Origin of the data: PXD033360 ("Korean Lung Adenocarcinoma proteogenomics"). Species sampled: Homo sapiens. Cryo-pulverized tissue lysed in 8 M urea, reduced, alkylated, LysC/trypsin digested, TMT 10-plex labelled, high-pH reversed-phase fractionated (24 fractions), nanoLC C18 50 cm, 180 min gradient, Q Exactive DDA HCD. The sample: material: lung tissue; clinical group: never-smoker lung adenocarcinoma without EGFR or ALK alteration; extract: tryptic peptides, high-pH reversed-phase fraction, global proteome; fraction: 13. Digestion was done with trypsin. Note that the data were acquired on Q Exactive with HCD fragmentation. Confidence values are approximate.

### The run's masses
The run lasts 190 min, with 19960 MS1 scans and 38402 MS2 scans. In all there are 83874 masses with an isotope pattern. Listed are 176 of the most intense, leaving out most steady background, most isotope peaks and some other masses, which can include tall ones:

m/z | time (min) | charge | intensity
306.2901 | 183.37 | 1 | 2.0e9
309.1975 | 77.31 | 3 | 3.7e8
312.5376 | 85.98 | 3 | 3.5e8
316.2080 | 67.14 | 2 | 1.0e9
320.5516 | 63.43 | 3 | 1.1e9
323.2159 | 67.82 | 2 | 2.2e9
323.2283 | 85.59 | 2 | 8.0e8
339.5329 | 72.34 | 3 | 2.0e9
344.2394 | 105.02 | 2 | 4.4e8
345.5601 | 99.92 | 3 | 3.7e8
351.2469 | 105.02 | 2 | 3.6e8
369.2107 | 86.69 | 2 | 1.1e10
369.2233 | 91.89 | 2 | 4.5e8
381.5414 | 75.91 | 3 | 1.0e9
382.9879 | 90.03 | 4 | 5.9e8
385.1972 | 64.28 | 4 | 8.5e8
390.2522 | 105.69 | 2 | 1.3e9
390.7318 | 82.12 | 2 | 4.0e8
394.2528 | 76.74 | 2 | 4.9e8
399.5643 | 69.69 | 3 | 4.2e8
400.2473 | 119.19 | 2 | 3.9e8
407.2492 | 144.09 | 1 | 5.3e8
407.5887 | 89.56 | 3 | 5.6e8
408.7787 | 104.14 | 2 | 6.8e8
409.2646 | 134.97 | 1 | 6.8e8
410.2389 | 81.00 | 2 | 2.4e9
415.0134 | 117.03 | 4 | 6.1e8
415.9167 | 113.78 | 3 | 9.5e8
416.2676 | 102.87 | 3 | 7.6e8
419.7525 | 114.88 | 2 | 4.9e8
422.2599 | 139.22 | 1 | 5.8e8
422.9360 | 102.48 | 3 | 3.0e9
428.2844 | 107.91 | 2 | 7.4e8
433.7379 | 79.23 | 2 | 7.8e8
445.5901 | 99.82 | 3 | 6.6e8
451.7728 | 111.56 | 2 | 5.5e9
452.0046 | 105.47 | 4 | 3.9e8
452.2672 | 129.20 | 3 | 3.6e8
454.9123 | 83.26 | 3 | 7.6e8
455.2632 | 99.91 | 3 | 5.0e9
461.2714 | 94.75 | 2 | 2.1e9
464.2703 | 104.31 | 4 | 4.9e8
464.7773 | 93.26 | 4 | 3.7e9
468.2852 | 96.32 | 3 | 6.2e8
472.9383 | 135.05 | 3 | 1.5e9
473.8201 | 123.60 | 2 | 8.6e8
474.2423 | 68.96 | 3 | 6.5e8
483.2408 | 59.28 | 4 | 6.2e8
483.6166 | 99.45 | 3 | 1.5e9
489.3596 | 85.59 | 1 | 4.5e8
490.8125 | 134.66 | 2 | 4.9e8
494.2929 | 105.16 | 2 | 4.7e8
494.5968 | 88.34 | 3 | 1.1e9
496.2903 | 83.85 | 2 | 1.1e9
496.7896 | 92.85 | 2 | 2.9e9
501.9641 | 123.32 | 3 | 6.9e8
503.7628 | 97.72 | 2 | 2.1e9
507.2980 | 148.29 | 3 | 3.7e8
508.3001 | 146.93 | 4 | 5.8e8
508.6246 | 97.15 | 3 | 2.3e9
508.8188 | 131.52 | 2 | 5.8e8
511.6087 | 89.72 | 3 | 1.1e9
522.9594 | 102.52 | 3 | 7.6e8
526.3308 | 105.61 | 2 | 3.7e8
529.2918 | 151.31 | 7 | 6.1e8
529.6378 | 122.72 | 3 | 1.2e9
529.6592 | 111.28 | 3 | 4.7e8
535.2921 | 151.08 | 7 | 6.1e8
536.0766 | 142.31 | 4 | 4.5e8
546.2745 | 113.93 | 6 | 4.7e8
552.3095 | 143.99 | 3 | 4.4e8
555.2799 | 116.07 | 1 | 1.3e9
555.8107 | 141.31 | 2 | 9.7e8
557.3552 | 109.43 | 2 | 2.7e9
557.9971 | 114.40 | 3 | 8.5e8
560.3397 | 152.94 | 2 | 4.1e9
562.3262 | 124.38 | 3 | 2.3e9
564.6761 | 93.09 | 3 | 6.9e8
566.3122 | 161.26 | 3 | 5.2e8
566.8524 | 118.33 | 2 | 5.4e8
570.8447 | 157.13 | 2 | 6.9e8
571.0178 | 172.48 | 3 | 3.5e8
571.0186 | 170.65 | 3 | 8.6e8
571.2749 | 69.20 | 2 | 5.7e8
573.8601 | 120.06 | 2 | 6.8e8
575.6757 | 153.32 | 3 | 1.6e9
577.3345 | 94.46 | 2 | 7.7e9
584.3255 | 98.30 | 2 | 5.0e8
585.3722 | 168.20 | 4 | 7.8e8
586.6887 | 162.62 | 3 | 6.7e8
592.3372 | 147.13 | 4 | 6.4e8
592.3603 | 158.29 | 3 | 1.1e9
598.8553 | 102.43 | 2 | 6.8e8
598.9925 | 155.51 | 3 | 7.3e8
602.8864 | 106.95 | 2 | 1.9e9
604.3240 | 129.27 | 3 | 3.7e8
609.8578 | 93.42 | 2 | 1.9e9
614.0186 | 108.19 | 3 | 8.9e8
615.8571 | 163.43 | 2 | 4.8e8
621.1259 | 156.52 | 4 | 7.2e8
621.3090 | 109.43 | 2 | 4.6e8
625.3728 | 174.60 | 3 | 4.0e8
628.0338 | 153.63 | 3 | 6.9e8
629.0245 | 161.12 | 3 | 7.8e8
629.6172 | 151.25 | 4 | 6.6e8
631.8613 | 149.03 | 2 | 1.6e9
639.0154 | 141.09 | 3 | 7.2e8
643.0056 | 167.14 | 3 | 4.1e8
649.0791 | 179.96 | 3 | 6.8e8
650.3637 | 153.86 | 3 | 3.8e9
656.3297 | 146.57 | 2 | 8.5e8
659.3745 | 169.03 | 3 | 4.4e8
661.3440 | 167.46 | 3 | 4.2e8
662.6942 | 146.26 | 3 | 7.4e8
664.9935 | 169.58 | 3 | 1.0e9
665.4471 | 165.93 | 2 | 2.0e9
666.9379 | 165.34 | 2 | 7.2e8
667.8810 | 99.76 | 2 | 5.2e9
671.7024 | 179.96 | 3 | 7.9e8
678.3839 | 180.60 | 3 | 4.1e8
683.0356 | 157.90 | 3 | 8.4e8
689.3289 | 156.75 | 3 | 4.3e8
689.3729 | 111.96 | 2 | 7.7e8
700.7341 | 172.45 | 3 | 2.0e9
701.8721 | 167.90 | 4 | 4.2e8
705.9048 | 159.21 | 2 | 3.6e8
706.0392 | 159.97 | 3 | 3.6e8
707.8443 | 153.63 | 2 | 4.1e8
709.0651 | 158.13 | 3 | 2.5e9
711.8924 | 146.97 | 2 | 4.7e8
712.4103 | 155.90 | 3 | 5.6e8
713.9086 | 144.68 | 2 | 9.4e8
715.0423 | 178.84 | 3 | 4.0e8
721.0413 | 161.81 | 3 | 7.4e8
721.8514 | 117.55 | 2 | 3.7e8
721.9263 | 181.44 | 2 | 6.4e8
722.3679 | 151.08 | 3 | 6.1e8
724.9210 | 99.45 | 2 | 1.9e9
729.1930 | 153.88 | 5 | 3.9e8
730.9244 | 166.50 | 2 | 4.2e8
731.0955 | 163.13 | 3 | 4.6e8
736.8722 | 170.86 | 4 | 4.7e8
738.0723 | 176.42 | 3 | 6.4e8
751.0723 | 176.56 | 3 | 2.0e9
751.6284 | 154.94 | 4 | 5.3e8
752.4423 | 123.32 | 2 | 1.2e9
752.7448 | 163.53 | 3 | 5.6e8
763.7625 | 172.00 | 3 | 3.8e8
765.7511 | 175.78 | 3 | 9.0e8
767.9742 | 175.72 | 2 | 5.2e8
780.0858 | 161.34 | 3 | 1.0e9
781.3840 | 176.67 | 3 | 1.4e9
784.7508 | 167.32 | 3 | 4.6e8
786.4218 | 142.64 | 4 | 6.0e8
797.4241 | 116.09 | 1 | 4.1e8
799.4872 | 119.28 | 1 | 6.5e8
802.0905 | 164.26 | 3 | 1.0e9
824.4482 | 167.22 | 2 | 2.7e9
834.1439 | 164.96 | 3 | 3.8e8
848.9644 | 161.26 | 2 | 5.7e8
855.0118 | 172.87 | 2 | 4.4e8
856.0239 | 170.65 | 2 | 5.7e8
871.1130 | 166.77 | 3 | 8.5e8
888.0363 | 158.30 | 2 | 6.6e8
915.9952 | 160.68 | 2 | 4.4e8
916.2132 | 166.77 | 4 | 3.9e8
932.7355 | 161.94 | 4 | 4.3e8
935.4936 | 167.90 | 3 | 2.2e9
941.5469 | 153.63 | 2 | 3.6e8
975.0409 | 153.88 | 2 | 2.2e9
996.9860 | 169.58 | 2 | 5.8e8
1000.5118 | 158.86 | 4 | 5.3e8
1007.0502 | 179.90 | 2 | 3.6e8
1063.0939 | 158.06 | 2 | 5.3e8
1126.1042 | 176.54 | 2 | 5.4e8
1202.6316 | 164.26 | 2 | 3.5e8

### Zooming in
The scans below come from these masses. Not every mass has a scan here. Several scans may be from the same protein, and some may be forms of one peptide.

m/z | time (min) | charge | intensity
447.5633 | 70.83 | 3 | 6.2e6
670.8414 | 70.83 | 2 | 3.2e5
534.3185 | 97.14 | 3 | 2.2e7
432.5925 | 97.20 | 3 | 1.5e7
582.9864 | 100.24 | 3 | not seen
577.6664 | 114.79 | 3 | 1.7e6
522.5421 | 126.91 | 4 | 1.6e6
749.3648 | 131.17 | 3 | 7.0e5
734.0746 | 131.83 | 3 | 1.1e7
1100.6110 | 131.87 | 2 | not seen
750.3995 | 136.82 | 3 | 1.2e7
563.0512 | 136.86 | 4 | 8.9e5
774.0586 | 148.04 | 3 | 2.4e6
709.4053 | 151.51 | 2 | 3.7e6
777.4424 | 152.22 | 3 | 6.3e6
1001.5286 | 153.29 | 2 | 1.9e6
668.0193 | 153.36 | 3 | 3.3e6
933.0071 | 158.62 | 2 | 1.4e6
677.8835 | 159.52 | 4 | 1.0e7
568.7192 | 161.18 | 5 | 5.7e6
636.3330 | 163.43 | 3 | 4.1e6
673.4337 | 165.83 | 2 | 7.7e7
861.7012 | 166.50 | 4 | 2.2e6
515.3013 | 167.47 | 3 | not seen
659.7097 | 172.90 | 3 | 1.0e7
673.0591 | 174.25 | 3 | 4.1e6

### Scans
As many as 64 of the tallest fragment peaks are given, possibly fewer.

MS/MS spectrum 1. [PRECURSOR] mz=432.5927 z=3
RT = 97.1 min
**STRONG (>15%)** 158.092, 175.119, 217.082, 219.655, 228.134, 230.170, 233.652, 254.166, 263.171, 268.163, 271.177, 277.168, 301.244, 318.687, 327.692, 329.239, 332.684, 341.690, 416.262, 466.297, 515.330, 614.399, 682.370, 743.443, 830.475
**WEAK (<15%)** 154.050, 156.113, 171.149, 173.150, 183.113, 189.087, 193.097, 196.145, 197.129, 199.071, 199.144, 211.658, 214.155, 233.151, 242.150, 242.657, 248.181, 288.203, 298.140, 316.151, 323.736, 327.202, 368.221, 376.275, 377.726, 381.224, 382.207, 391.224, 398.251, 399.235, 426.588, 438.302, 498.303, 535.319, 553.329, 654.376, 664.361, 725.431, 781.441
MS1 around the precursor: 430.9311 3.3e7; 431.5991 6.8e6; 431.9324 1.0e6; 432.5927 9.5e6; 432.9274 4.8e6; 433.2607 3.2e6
Rank 1: [TMT6plex]-VHSEVVQIR 99%
From: Ankycorbin (RAI14, Q9P0K7)
Peak assignments: 329.239: b1 | 515.330: y4 | 233.652: b2(2+) | 230.170: intact tag | 614.399: y5 | 466.297: b2 | 301.244: a1 | 416.262: y3 | 268.163: b3-H2O(2+) | 175.119: y1 | 277.168: b3(2+) | 341.690: b4(2+) | 332.684: b4-H2O(2+) | 217.082: internal SE | 682.370: b4 | 743.443: y6 | 830.475: y7 | 228.134: internal VQ | 271.177: y2-NH3 | 158.092: y1-NH3 | 288.203: y2 | 438.302: a2 | 399.235: y3-NH3 | 189.087: internal SE-CO | 535.319: b3-H2O | 553.329: b3 | 391.224: b5(2+) | 725.431: y6-H2O | 316.151: internal SEV | 327.202: internal VVQ | 214.155: internal QI-CO | 171.149: internal VV-CO | 781.441: b5 | 398.251: y3-H2O | 199.071: internal SE-H2O | 498.303: y4-NH3 | 664.361: b4-H2O | 654.376: a4 | 298.140: internal SEV-H2O | 426.588: p-H2O(3+) | 242.150: internal QI | 199.144: internal VV

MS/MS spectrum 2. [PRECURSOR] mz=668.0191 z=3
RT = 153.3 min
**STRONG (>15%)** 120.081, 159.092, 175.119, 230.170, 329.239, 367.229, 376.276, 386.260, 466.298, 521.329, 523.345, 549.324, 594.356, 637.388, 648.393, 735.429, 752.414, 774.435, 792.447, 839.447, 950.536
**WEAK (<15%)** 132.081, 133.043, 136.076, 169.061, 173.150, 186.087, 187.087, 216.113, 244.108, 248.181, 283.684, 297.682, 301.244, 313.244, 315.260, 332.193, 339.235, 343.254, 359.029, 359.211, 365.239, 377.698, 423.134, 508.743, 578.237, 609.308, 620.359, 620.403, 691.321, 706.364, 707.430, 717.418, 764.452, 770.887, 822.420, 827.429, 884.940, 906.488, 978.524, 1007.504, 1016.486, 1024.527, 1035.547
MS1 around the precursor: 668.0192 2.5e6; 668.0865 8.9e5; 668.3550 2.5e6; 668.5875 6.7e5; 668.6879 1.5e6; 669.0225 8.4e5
Rank 1: [TMT6plex]-VGYVSGWGQSDNFK[TMT6plex] 99%
From: Haptoglobin-related protein (HPR, P00739)
Peak assignments: 159.092: Imm-W | 230.170: intact tag | 792.447: b6 | 376.276: y1 | 549.324: b3 | 648.393: b4 | 523.345: y2 | 735.429: b5 | 839.447: y5 | 637.388: y3 | 521.329: a3 | 386.260: b2 | 752.414: y4 | 950.536: a7 | 120.081: Imm-F | 329.239: b1 | 774.435: b6-H2O | 244.108: internal GW | 1035.547: b8 | 978.524: b7 | 186.087: internal GQ | 1024.527: y7 | 822.420: y5-NH3 | 301.244: a1 | 717.418: b5-H2O | 1007.504: y7-NH3 | 764.452: a6 | 136.076: Imm-Y | 216.113: internal GW-CO | 707.430: a5 | 620.359: y3-NH3

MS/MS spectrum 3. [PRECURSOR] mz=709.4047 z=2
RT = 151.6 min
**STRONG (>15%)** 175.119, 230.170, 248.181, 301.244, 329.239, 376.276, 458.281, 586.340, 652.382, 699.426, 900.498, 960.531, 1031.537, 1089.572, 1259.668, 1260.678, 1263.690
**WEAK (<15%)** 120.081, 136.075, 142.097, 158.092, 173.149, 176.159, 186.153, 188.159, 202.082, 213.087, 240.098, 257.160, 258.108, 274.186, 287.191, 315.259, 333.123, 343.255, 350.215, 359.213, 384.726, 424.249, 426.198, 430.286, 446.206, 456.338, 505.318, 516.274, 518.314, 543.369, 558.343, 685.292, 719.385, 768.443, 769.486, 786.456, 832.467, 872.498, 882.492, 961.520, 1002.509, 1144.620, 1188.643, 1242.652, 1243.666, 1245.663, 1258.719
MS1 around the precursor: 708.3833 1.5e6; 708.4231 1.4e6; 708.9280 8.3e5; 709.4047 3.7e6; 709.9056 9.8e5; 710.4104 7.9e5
Rank 1: [TMT6plex]-VEQLSNMIVR 99%
From: Transforming growth factor beta-1 proprotein (TGFB1, P01137)
Peak assignments: 230.170: intact tag | 175.119: y1 | 900.498: b6 | 586.340: b3 | 1089.572: y9 | 1031.537: b7 | 458.281: b2 | 329.239: b1 | 301.244: a1 | 699.426: b4 | 960.531: y8 | 786.456: b5 | 430.286: a2 | 158.092: y1-NH3 | 832.467: y7 | 1144.620: b8 | 719.385: y6 | 257.160: y2-NH3 | 202.082: internal SN | 558.343: a3 | 274.186: y2 | 768.443: b5-H2O | 882.492: b6-H2O | 872.498: a6 | 446.206: internal LSNM | 333.123: internal SNM | 258.108: internal EQ | 240.098: internal EQ-H2O | 518.314: y4

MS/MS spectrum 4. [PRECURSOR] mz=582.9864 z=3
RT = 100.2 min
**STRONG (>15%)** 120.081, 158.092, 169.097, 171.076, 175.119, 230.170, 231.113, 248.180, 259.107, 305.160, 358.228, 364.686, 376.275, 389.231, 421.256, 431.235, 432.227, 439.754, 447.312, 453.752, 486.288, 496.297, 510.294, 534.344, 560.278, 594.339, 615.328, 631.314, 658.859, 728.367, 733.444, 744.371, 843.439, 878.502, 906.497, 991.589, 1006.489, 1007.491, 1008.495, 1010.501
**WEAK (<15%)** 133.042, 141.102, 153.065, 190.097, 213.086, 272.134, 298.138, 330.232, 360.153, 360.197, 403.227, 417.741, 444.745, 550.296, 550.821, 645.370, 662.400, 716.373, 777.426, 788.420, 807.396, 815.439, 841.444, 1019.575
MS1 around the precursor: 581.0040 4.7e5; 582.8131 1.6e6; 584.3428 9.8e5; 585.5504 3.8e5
Rank 1: [TMT6plex]-RFQGSTLPAEAANR 99%
From: Trafficking protein particle complex subunit 9 (TRAPPC9, Q96Q05)
Peak assignments: 728.367: y7 | 230.170: intact tag | 175.119: y1 | 631.314: y6 | 431.235: y4 | 453.752: b6(2+) | 120.081: Imm-F | 510.294: b7(2+) | 560.278: y5 | 364.686: y7(2+) | 906.497: b6 | 878.502: a6 | 658.859: b10(2+) | 991.589: a7 | 158.092: y1-NH3 | 594.339: b9(2+) | 444.745: b6-H2O(2+) | 298.138: internal PAE | 360.197: y3 | 788.420: b5-NH3 | 272.134: y2-NH3 | 403.227: b5(2+) | 841.444: y8 | 1019.575: b7
Likely interfering peptide: [TMT6plex]-QQEEVFR/2 at m/z 582.81, with 421.256: y3 | 486.288: b2 | 550.296: y4 | 615.328: b3 | 744.371: b4 | 807.396: y6 | 843.439: b5

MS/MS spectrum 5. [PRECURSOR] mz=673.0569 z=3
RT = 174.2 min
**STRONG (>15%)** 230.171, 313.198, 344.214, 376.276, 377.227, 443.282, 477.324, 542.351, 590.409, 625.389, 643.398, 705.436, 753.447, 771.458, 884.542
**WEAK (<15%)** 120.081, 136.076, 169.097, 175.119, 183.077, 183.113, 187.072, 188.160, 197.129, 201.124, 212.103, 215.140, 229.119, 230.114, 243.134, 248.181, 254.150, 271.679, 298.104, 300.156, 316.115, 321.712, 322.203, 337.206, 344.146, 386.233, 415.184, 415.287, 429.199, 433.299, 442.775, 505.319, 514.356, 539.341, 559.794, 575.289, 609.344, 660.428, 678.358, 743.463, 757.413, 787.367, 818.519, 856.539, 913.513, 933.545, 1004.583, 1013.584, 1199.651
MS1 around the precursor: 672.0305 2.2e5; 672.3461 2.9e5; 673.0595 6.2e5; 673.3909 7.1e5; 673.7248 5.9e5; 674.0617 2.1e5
Rank 1: [TMT6plex]-NVVTQLEADLDITK[TMT6plex] 99%
From: Testis-specific gene 10 protein (TSGA10, Q9BZW7)
Peak assignments: 477.324: y2 | 771.458: b5 | 542.351: b3 | 376.276: y1 | 443.282: b2 | 705.436: y4 | 590.409: y3 | 230.171: intact tag | 643.398: b4 | 884.542: b6 | 625.389: b4-H2O | 753.447: b5-H2O | 344.214: b1 | 1199.651: b9 | 243.134: internal LE | 1013.584: b7 | 201.124: internal VT | 415.287: a2 | 818.519: y5 | 743.463: a5 | 230.114: internal TQ | 229.119: internal DL | 933.545: y6 | 215.140: internal IT | 298.104: internal EAD-H2O | 212.103: internal TQ-H2O | 429.199: internal LEAD | 344.146: internal DLD | 1004.583: y7 | 316.115: internal EAD | 183.113: internal VT-H2O | 187.072: internal AD | 197.129: internal IT-H2O | 415.184: internal ADLD | 514.356: a3 | 300.156: internal ADL

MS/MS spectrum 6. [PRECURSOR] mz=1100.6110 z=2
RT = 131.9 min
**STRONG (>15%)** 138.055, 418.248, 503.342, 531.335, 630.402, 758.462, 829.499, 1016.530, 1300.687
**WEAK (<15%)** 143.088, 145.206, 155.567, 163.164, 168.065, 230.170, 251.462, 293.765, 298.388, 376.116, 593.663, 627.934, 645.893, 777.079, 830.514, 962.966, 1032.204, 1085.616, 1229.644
Rank 1: [TMT6plex]-TSIVQAAAGGVPGGGSNNGK[TMT6plex] 90%
From: PDZ and LIM domain protein 7 (PDLIM7, Q9NR12)
Peak assignments: 1016.530: y9 | 531.335: b3 | 630.402: b4 | 758.462: b5 | 503.342: a3 | 829.499: b6 | 1300.687: y13 | 418.248: b2 | 1085.616: b10 | 1229.644: y12 | 230.170: intact tag

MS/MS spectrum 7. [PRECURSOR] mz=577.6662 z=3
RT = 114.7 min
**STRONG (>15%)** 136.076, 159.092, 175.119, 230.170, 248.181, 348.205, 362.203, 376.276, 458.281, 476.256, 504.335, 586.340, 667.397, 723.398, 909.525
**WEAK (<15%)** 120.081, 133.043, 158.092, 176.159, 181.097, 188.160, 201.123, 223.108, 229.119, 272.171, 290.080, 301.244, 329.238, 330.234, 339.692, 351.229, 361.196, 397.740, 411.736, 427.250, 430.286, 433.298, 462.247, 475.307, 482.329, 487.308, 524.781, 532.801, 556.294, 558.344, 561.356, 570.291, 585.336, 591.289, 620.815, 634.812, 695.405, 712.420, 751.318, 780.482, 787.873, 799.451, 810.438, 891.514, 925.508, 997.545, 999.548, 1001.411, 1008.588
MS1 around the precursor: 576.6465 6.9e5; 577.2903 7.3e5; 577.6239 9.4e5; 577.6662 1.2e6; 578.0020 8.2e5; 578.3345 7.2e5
Rank 1: [TMT6plex]-VEQHVELYQK[TMT6plex] 99%
From: Transforming growth factor beta-1 proprotein (TGFB1, P01137)
Peak assignments: 586.340: b3 | 362.203: b4(2+) | 230.170: intact tag | 376.276: y1 | 667.397: y3 | 458.281: b2 | 476.256: b6(2+) | 504.335: y2 | 723.398: b4 | 136.076: Imm-Y | 909.525: y5 | 558.344: a3 | 780.482: y4 | 329.238: b1 | 695.405: a4 | 411.736: b5(2+) | 487.308: y2-NH3 | 229.119: internal VE | 301.244: a1 | 1008.588: y6 | 891.514: y5-H2O | 532.801: b7(2+) | 430.286: a2 | 201.123: internal VE-CO
Likely interfering peptide: [TMT6plex]-RLTESYC[Carbamidomethyl]ETWR/3 at m/z 577.29, with 175.119: y1 | 361.196: y2 | 462.247: y3 | 591.289: y4 | 751.318: y5 | 1001.411: y7

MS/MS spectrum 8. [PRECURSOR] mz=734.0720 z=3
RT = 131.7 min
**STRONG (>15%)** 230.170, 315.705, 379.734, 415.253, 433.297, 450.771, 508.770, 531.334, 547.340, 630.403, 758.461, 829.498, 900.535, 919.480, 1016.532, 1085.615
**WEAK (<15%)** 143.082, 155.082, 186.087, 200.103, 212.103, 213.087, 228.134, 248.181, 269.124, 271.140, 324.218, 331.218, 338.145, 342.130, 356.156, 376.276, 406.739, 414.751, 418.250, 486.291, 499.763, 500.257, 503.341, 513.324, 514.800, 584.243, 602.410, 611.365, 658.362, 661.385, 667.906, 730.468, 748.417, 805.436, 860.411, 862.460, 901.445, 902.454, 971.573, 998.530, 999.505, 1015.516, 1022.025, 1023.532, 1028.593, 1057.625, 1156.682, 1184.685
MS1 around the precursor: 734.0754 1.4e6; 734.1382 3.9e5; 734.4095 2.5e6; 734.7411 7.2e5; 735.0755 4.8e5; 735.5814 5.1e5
The same neutral mass as scan 6, in a different charge state and at about the same time. The peaks in common include scan 6's b2, b3, b4, b5, b6, b10 and y9.
Rank 1: [TMT6plex]-TSIVQAAAGGVPGGGSNNGK[TMT6plex] 99%
From: PDZ and LIM domain protein 7 (PDLIM7, Q9NR12)
Peak assignments: 1016.532: y9 | 531.334: b3 | 630.403: b4 | 758.461: b5 | 508.770: y9(2+) | 1085.615: b10 | 829.498: b6 | 433.297: y2 | 230.170: intact tag | 900.535: b7 | 919.480: y8 | 547.340: y3 | 999.505: y9-NH3 | 376.276: y1 | 971.573: b8 | 862.460: y7 | 1028.593: b9 | 661.385: y4 | 418.250: b2 | 805.436: y6 | 228.134: internal VQ | 1184.685: b11 | 155.082: internal PG | 748.417: y5 | 503.341: a3 | 998.530: y9-H2O | 1156.682: a11 | 212.103: internal PGG | 200.103: internal QA | 269.124: internal PGGG | 499.763: y9-H2O(2+) | 513.324: b3-H2O | 186.087: internal AGG | 500.257: y9-NH3(2+) | 271.140: internal QAA | 730.468: a5 | 143.082: internal AA | 902.454: y8-NH3 | 331.218: b1 | 1057.625: a10 | 356.156: internal PGGGS | 602.410: a4

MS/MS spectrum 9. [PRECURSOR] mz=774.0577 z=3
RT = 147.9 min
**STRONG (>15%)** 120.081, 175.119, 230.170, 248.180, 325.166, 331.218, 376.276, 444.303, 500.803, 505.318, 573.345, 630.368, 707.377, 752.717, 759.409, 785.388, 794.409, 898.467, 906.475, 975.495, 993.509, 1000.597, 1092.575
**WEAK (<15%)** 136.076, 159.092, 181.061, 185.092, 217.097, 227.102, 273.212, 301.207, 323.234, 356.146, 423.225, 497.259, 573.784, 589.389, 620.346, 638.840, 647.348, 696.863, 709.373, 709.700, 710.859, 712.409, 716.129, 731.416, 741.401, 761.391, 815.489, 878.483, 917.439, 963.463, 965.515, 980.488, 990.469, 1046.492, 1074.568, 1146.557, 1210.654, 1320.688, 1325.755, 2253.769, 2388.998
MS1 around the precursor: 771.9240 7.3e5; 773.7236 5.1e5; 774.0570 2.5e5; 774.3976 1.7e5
Rank 1: [TMT6plex]-TLEGEFSVTM[Oxidation]WSSDEK[TMT6plex] 90%
From: Transcriptional repressor protein YY1 (YY1, P25490)
Peak assignments: 230.170: intact tag | 759.409: b5 | 707.377: y4 | 376.276: y1 | 505.318: y2 | 993.509: b7 | 794.409: y5 | 120.081: Imm-F | 975.495: b7-H2O | 573.345: b3 | 630.368: b4 | 331.218: b1 | 906.475: b6 | 752.717: p-CH4SO(3+) | 444.303: b2 | 1092.575: b8 | 963.463: y6-NH3 | 1074.568: b8-H2O | 980.488: y6 | 731.416: a5 | 878.483: a6 | 159.092: Imm-W | 965.515: a7 | 620.346: y3 | 741.401: b5-H2O

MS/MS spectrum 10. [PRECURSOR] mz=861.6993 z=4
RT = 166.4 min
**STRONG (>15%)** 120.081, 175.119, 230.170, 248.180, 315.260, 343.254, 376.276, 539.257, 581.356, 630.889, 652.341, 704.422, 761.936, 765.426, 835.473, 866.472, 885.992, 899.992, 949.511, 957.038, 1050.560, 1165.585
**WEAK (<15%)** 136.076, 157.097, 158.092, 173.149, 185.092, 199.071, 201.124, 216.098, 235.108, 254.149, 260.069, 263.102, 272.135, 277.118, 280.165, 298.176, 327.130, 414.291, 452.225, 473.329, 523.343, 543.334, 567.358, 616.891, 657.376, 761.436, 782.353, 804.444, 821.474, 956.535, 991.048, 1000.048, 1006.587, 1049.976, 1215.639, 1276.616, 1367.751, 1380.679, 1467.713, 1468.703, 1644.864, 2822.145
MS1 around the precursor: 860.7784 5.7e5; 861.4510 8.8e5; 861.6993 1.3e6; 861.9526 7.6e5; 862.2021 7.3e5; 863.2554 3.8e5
Rank 1: [TMT6plex]-IAENFK[TMT6plex]VFDFELSSQDM[Oxidation]TTLLSYNR with an M+1 precursor 98%
From: Aldo-keto reductase family 1 member B1 (AKR1B1, P15121)
Peak assignments: 761.936: b9(2+) | 899.992: b11(2+) | 230.170: intact tag | 652.341: y5 | 539.257: y4 | 581.356: b6(2+) | 120.081: Imm-F | 630.889: b7(2+) | 866.472: y7 | 765.426: y6 | 835.473: b10(2+) | 1165.585: y10-CH4SO | 343.254: b1 | 1050.560: y9-CH4SO | 175.119: y1 | 704.422: b8(2+) | 957.038: b12(2+) isotope | 315.260: a1 | 949.511: y8-H2O | 452.225: y3 | 956.535: b12(2+) | 543.334: b3 | 136.076: Imm-Y | 657.376: b4 | 804.444: b5 | 1380.679: y12-CH4SO | 272.135: y2-NH3 | 277.118: internal FE | 1000.048: b13(2+) | 216.098: internal SQ | 991.048: b13-H2O(2+) | 414.291: b2 | 201.124: internal LS | 1467.713: y13-CH4SO | 235.108: internal FD-CO | 263.102: internal FD | 158.092: y1-NH3

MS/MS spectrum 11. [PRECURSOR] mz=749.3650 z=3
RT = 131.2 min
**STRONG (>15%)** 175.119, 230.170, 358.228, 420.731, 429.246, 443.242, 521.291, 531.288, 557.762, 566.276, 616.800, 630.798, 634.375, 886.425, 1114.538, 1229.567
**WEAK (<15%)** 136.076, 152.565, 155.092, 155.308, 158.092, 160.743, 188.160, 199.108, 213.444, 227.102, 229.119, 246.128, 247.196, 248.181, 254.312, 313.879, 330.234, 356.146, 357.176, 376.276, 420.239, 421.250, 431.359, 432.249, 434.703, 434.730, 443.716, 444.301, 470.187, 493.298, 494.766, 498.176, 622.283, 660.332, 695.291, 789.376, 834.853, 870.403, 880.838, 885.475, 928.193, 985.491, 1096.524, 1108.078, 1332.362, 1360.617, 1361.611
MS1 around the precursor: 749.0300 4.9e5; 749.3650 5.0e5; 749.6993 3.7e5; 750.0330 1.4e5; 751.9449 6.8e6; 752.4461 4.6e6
Rank 1: [TMT6plex]-QYLNHMDEVPEENLER with an M+1 precursor 99%
From: Guanylate-binding protein 4 (GBP4, Q96PP9)
Peak assignments: 886.425: y7 | 566.276: b7(2+) | 521.291: b2 | 230.170: intact tag | 443.242: b5(2+) | 634.375: b3 | 175.119: y1 | 1229.567: y10 | 358.228: b1 | 630.798: b8(2+) | 1114.538: y9 | 531.288: y4 | 434.730: b5-NH3(2+) | 985.491: y8 | 660.332: y5 | 227.102: internal PE | 330.234: a1 | 885.475: b5 | 356.146: internal PEE | 443.716: y7(2+) | 199.108: internal PE-CO | 158.092: y1-NH3 | 1096.524: y9-H2O | 789.376: y6 | 470.187: internal PEEN | 136.076: Imm-Y | 622.283: b8-NH3(2+) | 493.298: a2 | 498.176: internal NHMD | 357.176: internal ENL | 229.119: internal EV

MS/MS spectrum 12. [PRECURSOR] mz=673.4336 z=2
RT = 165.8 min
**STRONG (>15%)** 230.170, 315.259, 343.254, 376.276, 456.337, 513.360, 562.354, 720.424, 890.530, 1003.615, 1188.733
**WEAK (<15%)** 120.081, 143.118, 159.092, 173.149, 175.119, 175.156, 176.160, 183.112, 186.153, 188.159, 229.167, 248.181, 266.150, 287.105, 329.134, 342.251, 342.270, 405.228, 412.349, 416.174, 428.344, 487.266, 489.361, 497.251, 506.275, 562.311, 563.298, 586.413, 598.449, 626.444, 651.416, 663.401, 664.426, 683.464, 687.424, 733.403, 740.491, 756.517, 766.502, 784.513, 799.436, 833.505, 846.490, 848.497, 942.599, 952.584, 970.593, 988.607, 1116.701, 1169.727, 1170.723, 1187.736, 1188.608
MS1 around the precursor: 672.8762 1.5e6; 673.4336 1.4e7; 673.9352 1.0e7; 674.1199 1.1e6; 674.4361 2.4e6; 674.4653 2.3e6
Rank 1: [TMT6plex]-ILGLGTWK[TMT6plex] 65%; [TMT6plex]-LIGLGTWK[TMT6plex] 35%
Leucine and isoleucine cannot be told apart here.
From: Aldo-keto reductase family 1 member B1 (AKR1B1, P15121) (or a close relative)
Peak assignments for the leading candidate: 230.170: intact tag | 343.254: b1 | 315.259: a1 | 376.276: y1 | 1003.615: y7 | 890.530: y6 | 513.360: b3 | 720.424: y4 | 562.354: y2 | 456.337: b2 | 784.513: b6 | 626.444: b4 | 683.464: b5 | 663.401: y3 | 833.505: y5 | 598.449: a4 | 664.426: p-H2O(2+) | 756.517: a6 | 428.344: a2 | 766.502: b6-H2O | 159.092: Imm-W | 942.599: a7 | 970.593: b7 | 952.584: b7-H2O

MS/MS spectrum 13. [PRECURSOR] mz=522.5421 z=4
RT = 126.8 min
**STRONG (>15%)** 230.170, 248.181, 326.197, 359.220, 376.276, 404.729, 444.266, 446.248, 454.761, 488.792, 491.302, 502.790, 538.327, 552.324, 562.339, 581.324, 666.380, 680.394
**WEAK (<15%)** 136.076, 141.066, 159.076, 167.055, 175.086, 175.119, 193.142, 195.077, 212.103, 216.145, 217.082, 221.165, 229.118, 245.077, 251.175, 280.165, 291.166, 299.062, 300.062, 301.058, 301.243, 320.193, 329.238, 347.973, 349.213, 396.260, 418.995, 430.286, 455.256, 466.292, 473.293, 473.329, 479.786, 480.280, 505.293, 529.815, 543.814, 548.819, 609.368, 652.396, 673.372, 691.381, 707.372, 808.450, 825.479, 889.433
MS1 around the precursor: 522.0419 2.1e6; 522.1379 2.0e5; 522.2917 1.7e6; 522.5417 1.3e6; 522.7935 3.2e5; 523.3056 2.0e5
Rank 1: no reliable match

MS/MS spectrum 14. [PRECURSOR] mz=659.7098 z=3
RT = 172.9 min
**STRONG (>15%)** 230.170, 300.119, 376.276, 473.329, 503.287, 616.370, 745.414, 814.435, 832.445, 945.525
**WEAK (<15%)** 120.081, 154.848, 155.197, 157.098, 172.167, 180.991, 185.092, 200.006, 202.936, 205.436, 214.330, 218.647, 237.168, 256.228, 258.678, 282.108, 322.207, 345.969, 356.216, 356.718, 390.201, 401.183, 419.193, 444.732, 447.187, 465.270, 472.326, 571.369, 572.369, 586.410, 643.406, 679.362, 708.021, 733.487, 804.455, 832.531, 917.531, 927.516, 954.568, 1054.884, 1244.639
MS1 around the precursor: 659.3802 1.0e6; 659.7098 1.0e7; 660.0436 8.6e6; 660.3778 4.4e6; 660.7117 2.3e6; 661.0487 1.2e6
Rank 1: [TMT6plex]-C[Carbamidomethyl]LLESLPSDFIPK[TMT6plex] 99%
From: Protein Shroom3 (SHROOM3, Q8TF72)
Peak assignments: 473.329: y2 | 832.445: b5 | 376.276: y1 | 814.435: b5-H2O | 745.414: b4 | 300.119: internal PSD | 503.287: b2 | 230.170: intact tag | 945.525: b6 | 616.370: b3 | 120.081: Imm-F | 390.201: b1 | 282.108: internal PSD-H2O | 927.516: b6-H2O | 1244.639: b9 | 237.168: y2(2+) | 447.187: internal PSDF | 917.531: y6-H2O | 586.410: y3 | 733.487: y4 | 804.455: a5 | 157.098: internal PS-CO | 356.216: internal LLE | 185.092: internal PS

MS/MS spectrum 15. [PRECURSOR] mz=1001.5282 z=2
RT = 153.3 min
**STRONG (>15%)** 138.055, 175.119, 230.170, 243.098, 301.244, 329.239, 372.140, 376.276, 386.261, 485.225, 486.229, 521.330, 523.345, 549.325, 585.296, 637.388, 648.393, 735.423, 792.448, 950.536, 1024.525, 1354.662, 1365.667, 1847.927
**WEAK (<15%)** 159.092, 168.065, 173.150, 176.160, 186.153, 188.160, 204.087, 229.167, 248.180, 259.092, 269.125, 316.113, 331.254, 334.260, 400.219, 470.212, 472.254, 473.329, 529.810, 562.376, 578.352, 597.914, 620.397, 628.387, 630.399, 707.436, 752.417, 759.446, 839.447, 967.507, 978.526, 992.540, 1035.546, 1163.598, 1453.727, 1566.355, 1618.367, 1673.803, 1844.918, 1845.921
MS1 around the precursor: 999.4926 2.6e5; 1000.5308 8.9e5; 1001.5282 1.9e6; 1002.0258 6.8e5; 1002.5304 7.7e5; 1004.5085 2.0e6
Same neutral mass as scan 2, in a different charge state and at about the same time. The peaks in common include scan 2's b7, b8, y1, y2, y3, y4, y5 and y7.
Rank 1: [TMT6plex]-VGYVSGWGQSDNFK[TMT6plex] 99%
From: Haptoglobin-related protein (HPR, P00739)
Peak assignments: 230.170: intact tag | 637.388: y3 | 549.325: b3 | 376.276: y1 | 648.393: b4 | 329.239: b1 | 521.330: a3 | 950.536: a7 | 386.261: b2 | 1354.662: y10 | 301.244: a1 | 523.345: y2 | 1024.525: y7 | 1365.667: b11 | 792.448: b6 | 735.423: b5 | 620.397: a4 | 839.447: y5 | 752.417: y4 | 1035.546: b8 | 967.507: y6 | 1163.598: b9 | 1453.727: y11 | 1673.803: y13 | 978.526: b7 | 159.092: Imm-W

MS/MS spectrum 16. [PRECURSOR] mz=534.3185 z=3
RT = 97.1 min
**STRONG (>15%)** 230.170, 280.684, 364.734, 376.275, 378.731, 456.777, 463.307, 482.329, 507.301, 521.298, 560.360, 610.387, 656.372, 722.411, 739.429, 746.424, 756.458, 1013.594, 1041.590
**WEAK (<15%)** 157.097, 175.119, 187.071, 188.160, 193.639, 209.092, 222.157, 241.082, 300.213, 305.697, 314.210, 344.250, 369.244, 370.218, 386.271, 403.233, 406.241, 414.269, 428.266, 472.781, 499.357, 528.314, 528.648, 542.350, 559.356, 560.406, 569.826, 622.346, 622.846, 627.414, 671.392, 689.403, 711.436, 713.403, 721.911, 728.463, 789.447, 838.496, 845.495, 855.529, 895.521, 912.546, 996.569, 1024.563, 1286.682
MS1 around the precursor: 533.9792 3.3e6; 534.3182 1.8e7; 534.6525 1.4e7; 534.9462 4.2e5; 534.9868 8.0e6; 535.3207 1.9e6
Rank 1: [TMT6plex]-RIQEVGEPSK[TMT6plex] 99%
From: Translocation protein SEC62 (SEC62, Q99442)
Peak assignments: 560.360: y3 | 463.307: y2 | 521.298: b7(2+) | 378.731: b4(2+) | 376.275: y1 | 739.429: b4-NH3 | 230.170: intact tag | 280.684: y3(2+) | 1013.594: a7 | 456.777: b6(2+) | 1041.590: b7 | 746.424: y5 | 610.387: b3-NH3 | 756.458: b4 | 482.329: b2-NH3 | 728.463: a4 | 912.546: b6 | 895.521: b6-NH3 | 499.357: b2 | 1024.563: b7-NH3 | 428.266: b5(2+) | 528.648: p-NH3(3+) | 314.210: b3(2+) | 569.826: b8(2+) | 370.218: b4-NH3(2+) | 627.414: b3 | 386.271: b1 | 838.496: b5-NH3 | 193.639: b1(2+) | 187.071: internal GE | 671.392: y4-H2O | 528.314: p-H2O(3+) | 689.403: y4 | 855.529: b5 | 157.097: internal VG | 845.495: y6 | 305.697: b3-NH3(2+) | 542.350: y3-H2O

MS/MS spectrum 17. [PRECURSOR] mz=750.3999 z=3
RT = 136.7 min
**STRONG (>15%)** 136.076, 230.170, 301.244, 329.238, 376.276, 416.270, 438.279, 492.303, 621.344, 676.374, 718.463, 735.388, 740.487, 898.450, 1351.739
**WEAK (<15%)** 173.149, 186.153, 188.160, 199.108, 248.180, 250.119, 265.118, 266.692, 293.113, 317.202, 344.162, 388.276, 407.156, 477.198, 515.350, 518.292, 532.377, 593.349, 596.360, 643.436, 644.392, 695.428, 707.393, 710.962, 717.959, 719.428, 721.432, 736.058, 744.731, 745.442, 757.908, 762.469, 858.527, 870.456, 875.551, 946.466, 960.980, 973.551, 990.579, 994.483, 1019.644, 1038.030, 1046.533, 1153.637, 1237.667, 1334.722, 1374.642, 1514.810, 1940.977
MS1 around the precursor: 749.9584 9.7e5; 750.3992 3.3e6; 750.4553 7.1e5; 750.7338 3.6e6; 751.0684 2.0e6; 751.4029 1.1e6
Rank 1: [TMT6plex]-VYENYPTYDLTERK[TMT6plex] 99%
From: Protein DEK (DEK, P35659)
Peak assignments: 230.170: intact tag | 438.279: y5(2+) | 735.388: b4 | 136.076: Imm-Y | 329.238: b1 | 301.244: a1 | 1351.739: y9 | 898.450: b5 | 621.344: b3 | 376.276: y1 | 492.303: b2 | 676.374: y9(2+) | 870.456: a5 | 875.551: y5 | 266.692: y2(2+) | 477.198: internal PTYD | 745.442: y4-NH3 | 293.113: internal YE | 960.980: y13(2+) | 407.156: internal YEN | 644.392: y3-NH3 | 1374.642: b9 | 973.551: y6-NH3 | 757.908: y10(2+) | 707.393: a4 | 515.350: y2-NH3 | 1334.722: y9-NH3 | 744.731: p-NH3(3+) | 265.118: internal TY | 593.349: a3 | 858.527: y5-NH3 | 762.469: y4 | 990.579: y6 | 1153.637: y7 | 532.377: y2 | 199.108: internal PT | 1514.810: y10 | 1237.667: y8-NH3

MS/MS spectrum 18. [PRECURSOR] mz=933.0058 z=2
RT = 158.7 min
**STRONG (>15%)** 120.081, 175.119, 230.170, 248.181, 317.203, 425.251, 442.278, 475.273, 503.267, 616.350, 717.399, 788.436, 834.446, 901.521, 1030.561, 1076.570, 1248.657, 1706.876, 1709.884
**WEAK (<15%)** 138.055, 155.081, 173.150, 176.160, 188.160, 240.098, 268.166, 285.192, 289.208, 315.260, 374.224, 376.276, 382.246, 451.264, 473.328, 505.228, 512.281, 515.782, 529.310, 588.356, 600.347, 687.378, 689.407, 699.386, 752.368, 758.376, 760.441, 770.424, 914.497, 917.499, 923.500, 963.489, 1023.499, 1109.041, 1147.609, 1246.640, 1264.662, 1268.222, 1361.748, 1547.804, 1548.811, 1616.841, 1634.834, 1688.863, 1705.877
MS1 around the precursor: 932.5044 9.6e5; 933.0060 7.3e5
Rank 1: [TMT6plex]-SGELTALEFSASPGLR with an M+1 precursor 99%
From: Rho guanine nucleotide exchange factor 5 (ARHGEF5, Q12774)
Peak assignments: 230.170: intact tag | 503.267: b3 | 425.251: y4-NH3 | 788.436: b6 | 616.350: b4 | 175.119: y1 | 834.446: y8 | 1030.561: b8 | 717.399: b5 | 901.521: b7 | 1248.657: y12 | 442.278: y4 | 317.203: b1 | 475.273: a3 | 1076.570: y10 | 120.081: Imm-F | 1548.811: y15 isotope | 923.500: p-H2O(2+) | 1361.748: y13 | 963.489: y9 | 1147.609: y11 | 289.208: a1 | 600.347: y6 | 699.386: b5-H2O | 155.081: internal PG | 588.356: a4 | 268.166: internal PGL | 687.378: y7 | 529.310: y5 | 1264.662: b10 | 512.281: y5-NH3 | 770.424: b6-H2O | 1547.804: y15 | 689.407: a5 | 374.224: b2 | 760.441: a6

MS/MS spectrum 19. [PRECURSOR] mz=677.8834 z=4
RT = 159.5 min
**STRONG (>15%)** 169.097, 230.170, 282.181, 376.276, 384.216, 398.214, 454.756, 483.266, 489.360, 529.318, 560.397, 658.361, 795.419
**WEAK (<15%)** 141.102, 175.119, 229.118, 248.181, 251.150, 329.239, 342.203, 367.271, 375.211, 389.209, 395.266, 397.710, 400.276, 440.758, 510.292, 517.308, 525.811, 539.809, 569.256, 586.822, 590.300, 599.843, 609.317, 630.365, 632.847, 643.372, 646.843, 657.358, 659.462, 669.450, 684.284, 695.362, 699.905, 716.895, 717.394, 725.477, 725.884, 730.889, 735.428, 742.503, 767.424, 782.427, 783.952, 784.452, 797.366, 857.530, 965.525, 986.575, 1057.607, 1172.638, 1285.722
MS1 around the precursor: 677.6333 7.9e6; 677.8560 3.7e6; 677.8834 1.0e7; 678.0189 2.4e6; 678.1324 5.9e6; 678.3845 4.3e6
Rank 1: [TMT6plex]-VAEEHLGIPALLDAEDM[Oxidation]VALK[TMT6plex] 90%
From: MICAL-like protein 2 (MICALL2, Q8IY33)
Peak assignments: 398.214: b5(2+) | 658.361: b4 | 483.266: b7(2+) | 489.360: y2 | 169.097: internal PA | 282.181: internal IPA | 376.276: y1 | 529.318: b3 | 230.170: intact tag | 560.397: y3 | 795.419: b5 | 454.756: b6(2+) | 1172.638: y9-CH4SO | 141.102: internal PA-CO | 389.209: b5-H2O(2+) | 630.365: a4 | 857.530: y6-CH4SO | 965.525: b7 | 539.809: b8(2+) | 1057.607: y8-CH4SO | 659.462: y4 | 986.575: y7-CH4SO | 1285.722: y10-CH4SO | 510.292: internal PALLD | 329.239: b1 | 400.276: b2 | 735.428: y12-CH4SO(2+) | 767.424: y12(2+) | 251.150: internal HL | 395.266: internal IPAL | 229.118: internal LD | 342.203: internal LLD | 742.503: y5-CH4SO

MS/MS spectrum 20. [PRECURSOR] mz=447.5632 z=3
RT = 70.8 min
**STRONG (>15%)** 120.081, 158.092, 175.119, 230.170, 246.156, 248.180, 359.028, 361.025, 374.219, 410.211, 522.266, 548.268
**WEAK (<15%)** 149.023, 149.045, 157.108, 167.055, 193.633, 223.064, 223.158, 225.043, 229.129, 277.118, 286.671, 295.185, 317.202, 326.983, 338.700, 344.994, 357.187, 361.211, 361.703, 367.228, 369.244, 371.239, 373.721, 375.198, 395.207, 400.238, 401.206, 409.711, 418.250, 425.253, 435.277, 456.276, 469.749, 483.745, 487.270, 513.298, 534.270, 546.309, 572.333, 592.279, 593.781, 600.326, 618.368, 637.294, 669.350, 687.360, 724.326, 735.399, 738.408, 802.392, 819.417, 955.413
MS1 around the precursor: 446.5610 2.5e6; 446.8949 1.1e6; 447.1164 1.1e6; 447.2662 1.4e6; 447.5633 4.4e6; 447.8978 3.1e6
Rank 1: [TMT6plex]-RSGSSDFEAR 99%
From: Peroxisomal acyl-coenzyme A oxidase 3 (ACOX3, O15254)
Peak assignments: 410.211: b6(2+) | 246.156: y2 | 175.119: y1 | 522.266: y4 | 120.081: Imm-F | 230.170: intact tag | 158.092: y1-NH3 | 548.268: b8(2+) | 375.198: y3 | 483.745: b7(2+) | 513.298: b3-NH3 | 637.294: y5 | 819.417: b6 | 802.392: b6-NH3 | 456.276: b2-NH3 | 600.326: b4-NH3 | 229.129: y2-NH3 | 955.413: y9 | 724.326: y6 | 401.206: b6-H2O(2+) | 277.118: internal FE | 687.360: b5-NH3 | 157.108: y1-H2O | 357.187: y3-H2O

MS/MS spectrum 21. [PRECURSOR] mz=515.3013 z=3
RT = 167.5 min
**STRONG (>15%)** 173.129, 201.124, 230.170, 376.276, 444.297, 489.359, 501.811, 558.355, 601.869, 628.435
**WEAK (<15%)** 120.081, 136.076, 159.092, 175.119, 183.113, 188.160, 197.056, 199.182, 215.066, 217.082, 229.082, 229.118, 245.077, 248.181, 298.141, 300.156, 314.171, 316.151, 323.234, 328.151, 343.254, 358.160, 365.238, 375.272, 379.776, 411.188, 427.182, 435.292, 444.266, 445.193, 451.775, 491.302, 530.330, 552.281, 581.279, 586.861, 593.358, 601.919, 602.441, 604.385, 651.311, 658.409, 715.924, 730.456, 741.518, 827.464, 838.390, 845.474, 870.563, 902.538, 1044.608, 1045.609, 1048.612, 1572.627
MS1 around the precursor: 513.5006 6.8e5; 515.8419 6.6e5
Rank 1: [Acetyl]-ADISLDELIRK[TMT6plex] 95%; [Acetyl]-ADISLDELRIK[TMT6plex] 5%
Two adjacent residues could be the other way round.
From: Polymerase delta-interacting protein 3 (POLDIP3, Q9BY77)
Peak assignments for the leading candidate: 601.869: y8(2+) | 376.276: y1 | 444.297: y5(2+) | 201.124: internal IS | 230.170: intact tag | 501.811: y6(2+) | 558.355: y7(2+) | 173.129: internal IS-CO | 628.435: y3-NH3 | 379.776: y4(2+) | 229.082: b2 | 358.160: internal LDE | 316.151: internal DIS | 245.077: internal DE | 715.924: y10(2+) | 229.118: internal DI | 183.113: internal IS-H2O | 741.518: y4-NH3 | 435.292: y5-H2O(2+) | 314.171: a3 | 658.409: y9(2+) | 298.141: internal DIS-H2O | 445.193: internal SLDE | 593.358: y8-NH3(2+) | 323.234: y3(2+) | 870.563: y5-NH3 | 411.188: b4-H2O | 217.082: internal DE-CO

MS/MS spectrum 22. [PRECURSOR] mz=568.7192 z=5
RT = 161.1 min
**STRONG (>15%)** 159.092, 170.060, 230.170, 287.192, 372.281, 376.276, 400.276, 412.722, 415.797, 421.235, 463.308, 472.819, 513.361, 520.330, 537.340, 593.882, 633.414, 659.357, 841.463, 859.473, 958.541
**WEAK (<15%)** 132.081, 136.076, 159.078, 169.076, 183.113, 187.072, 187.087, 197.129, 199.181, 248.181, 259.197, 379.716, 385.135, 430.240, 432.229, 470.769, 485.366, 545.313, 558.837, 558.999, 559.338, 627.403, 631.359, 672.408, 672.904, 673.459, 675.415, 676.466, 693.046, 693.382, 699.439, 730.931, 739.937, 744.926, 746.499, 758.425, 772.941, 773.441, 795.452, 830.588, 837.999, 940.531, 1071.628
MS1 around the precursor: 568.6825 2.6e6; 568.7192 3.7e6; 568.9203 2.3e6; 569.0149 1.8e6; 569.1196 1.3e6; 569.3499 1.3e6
Rank 1: [TMT6plex]-GIIWGEDTLM[Oxidation]EYLENPK[TMT6plex]K[TMT6plex] 90%
From: Cytochrome c (CYCS, P99999)
Peak assignments: 400.276: b2 | 159.092: Imm-W | 513.361: b3 | 372.281: a2 | 593.882: y6(2+) | 415.797: y3(2+) | 230.170: intact tag | 287.192: b1 | 376.276: y1 | 472.819: y4(2+) | 537.340: y5(2+) | 485.366: a3 | 739.937: y8(2+) | 730.931: y8-H2O(2+) | 675.415: y7(2+) | 830.588: y3 | 187.072: internal GE | 136.076: Imm-Y | 159.078: internal GE-CO | 699.439: b4 | 259.197: a1

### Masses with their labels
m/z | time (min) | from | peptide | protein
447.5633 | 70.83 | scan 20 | [TMT6plex]-RSGSSDFEAR | ACOX3
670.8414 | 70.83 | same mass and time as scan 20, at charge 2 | [TMT6plex]-RSGSSDFEAR | ACOX3
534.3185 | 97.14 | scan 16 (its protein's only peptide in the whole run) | [TMT6plex]-RIQEVGEPSK[TMT6plex] | SEC62 (rests on one peptide)
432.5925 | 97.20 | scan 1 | [TMT6plex]-VHSEVVQIR | RAI14
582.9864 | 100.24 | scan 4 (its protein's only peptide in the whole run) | [TMT6plex]-RFQGSTLPAEAANR | TRAPPC9 (rests on one peptide)
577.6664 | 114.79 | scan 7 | [TMT6plex]-VEQHVELYQK[TMT6plex] | TGFB1
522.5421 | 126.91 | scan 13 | no label | -
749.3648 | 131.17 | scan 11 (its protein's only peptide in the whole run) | [TMT6plex]-QYLNHMDEVPEENLER with an M+1 precursor | GBP4 (rests on one peptide)
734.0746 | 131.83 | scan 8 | [TMT6plex]-TSIVQAAAGGVPGGGSNNGK[TMT6plex] | PDLIM7
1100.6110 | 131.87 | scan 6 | [TMT6plex]-TSIVQAAAGGVPGGGSNNGK[TMT6plex] | PDLIM7
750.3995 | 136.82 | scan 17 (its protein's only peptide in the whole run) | [TMT6plex]-VYENYPTYDLTERK[TMT6plex] | DEK (rests on one peptide)
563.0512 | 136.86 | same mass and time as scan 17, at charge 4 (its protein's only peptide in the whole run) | [TMT6plex]-VYENYPTYDLTERK[TMT6plex] | DEK (rests on one peptide)
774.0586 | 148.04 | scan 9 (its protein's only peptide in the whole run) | [TMT6plex]-TLEGEFSVTM[Oxidation]WSSDEK[TMT6plex] | YY1 (rests on one peptide)
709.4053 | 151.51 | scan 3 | [TMT6plex]-VEQLSNMIVR | TGFB1
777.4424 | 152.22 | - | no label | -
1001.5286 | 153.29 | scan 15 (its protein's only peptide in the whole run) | [TMT6plex]-VGYVSGWGQSDNFK[TMT6plex] | HPR (rests on one peptide)
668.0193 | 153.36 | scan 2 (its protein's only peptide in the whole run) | [TMT6plex]-VGYVSGWGQSDNFK[TMT6plex] | HPR (rests on one peptide)
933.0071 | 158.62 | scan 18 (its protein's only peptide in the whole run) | [TMT6plex]-SGELTALEFSASPGLR with an M+1 precursor | ARHGEF5 (rests on one peptide)
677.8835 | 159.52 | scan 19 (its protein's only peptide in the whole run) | [TMT6plex]-VAEEHLGIPALLDAEDM[Oxidation]VALK[TMT6plex] | MICALL2 (rests on one peptide)
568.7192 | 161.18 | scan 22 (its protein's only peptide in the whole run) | [TMT6plex]-GIIWGEDTLM[Oxidation]EYLENPK[TMT6plex]K[TMT6plex] | CYCS (rests on one peptide)
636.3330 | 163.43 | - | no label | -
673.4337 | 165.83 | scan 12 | [TMT6plex]-ILGLGTWK[TMT6plex] (I or L uncertain) | AKR1B1 (or a close relative)
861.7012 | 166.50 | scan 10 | [TMT6plex]-IAENFK[TMT6plex]VFDFELSSQDM[Oxidation]TTLLSYNR with an M+1 precursor | AKR1B1
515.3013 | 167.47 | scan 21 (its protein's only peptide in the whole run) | [Acetyl]-ADISLDELIRK[TMT6plex] | POLDIP3 (rests on one peptide)
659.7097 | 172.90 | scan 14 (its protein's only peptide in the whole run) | [TMT6plex]-C[Carbamidomethyl]LLESLPSDFIPK[TMT6plex] | SHROOM3 (rests on one peptide)
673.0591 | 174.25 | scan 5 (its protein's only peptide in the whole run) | [TMT6plex]-NVVTQLEADLDITK[TMT6plex] | TSGA10 (rests on one peptide)

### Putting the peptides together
- Scans 3 and 7: 2 peptides of Transforming growth factor beta-1 proprotein (TGFB1, P01137). These scans cover residues 164-173 and 376-385 of its 390 residues.
- Scans 10 and 12: 2 peptides of Aldo-keto reductase family 1 member B1 (AKR1B1, P15121). These scans cover residues 15-22 and 270-294 of its 316 residues. 1 of the peptides could also come from a close relative.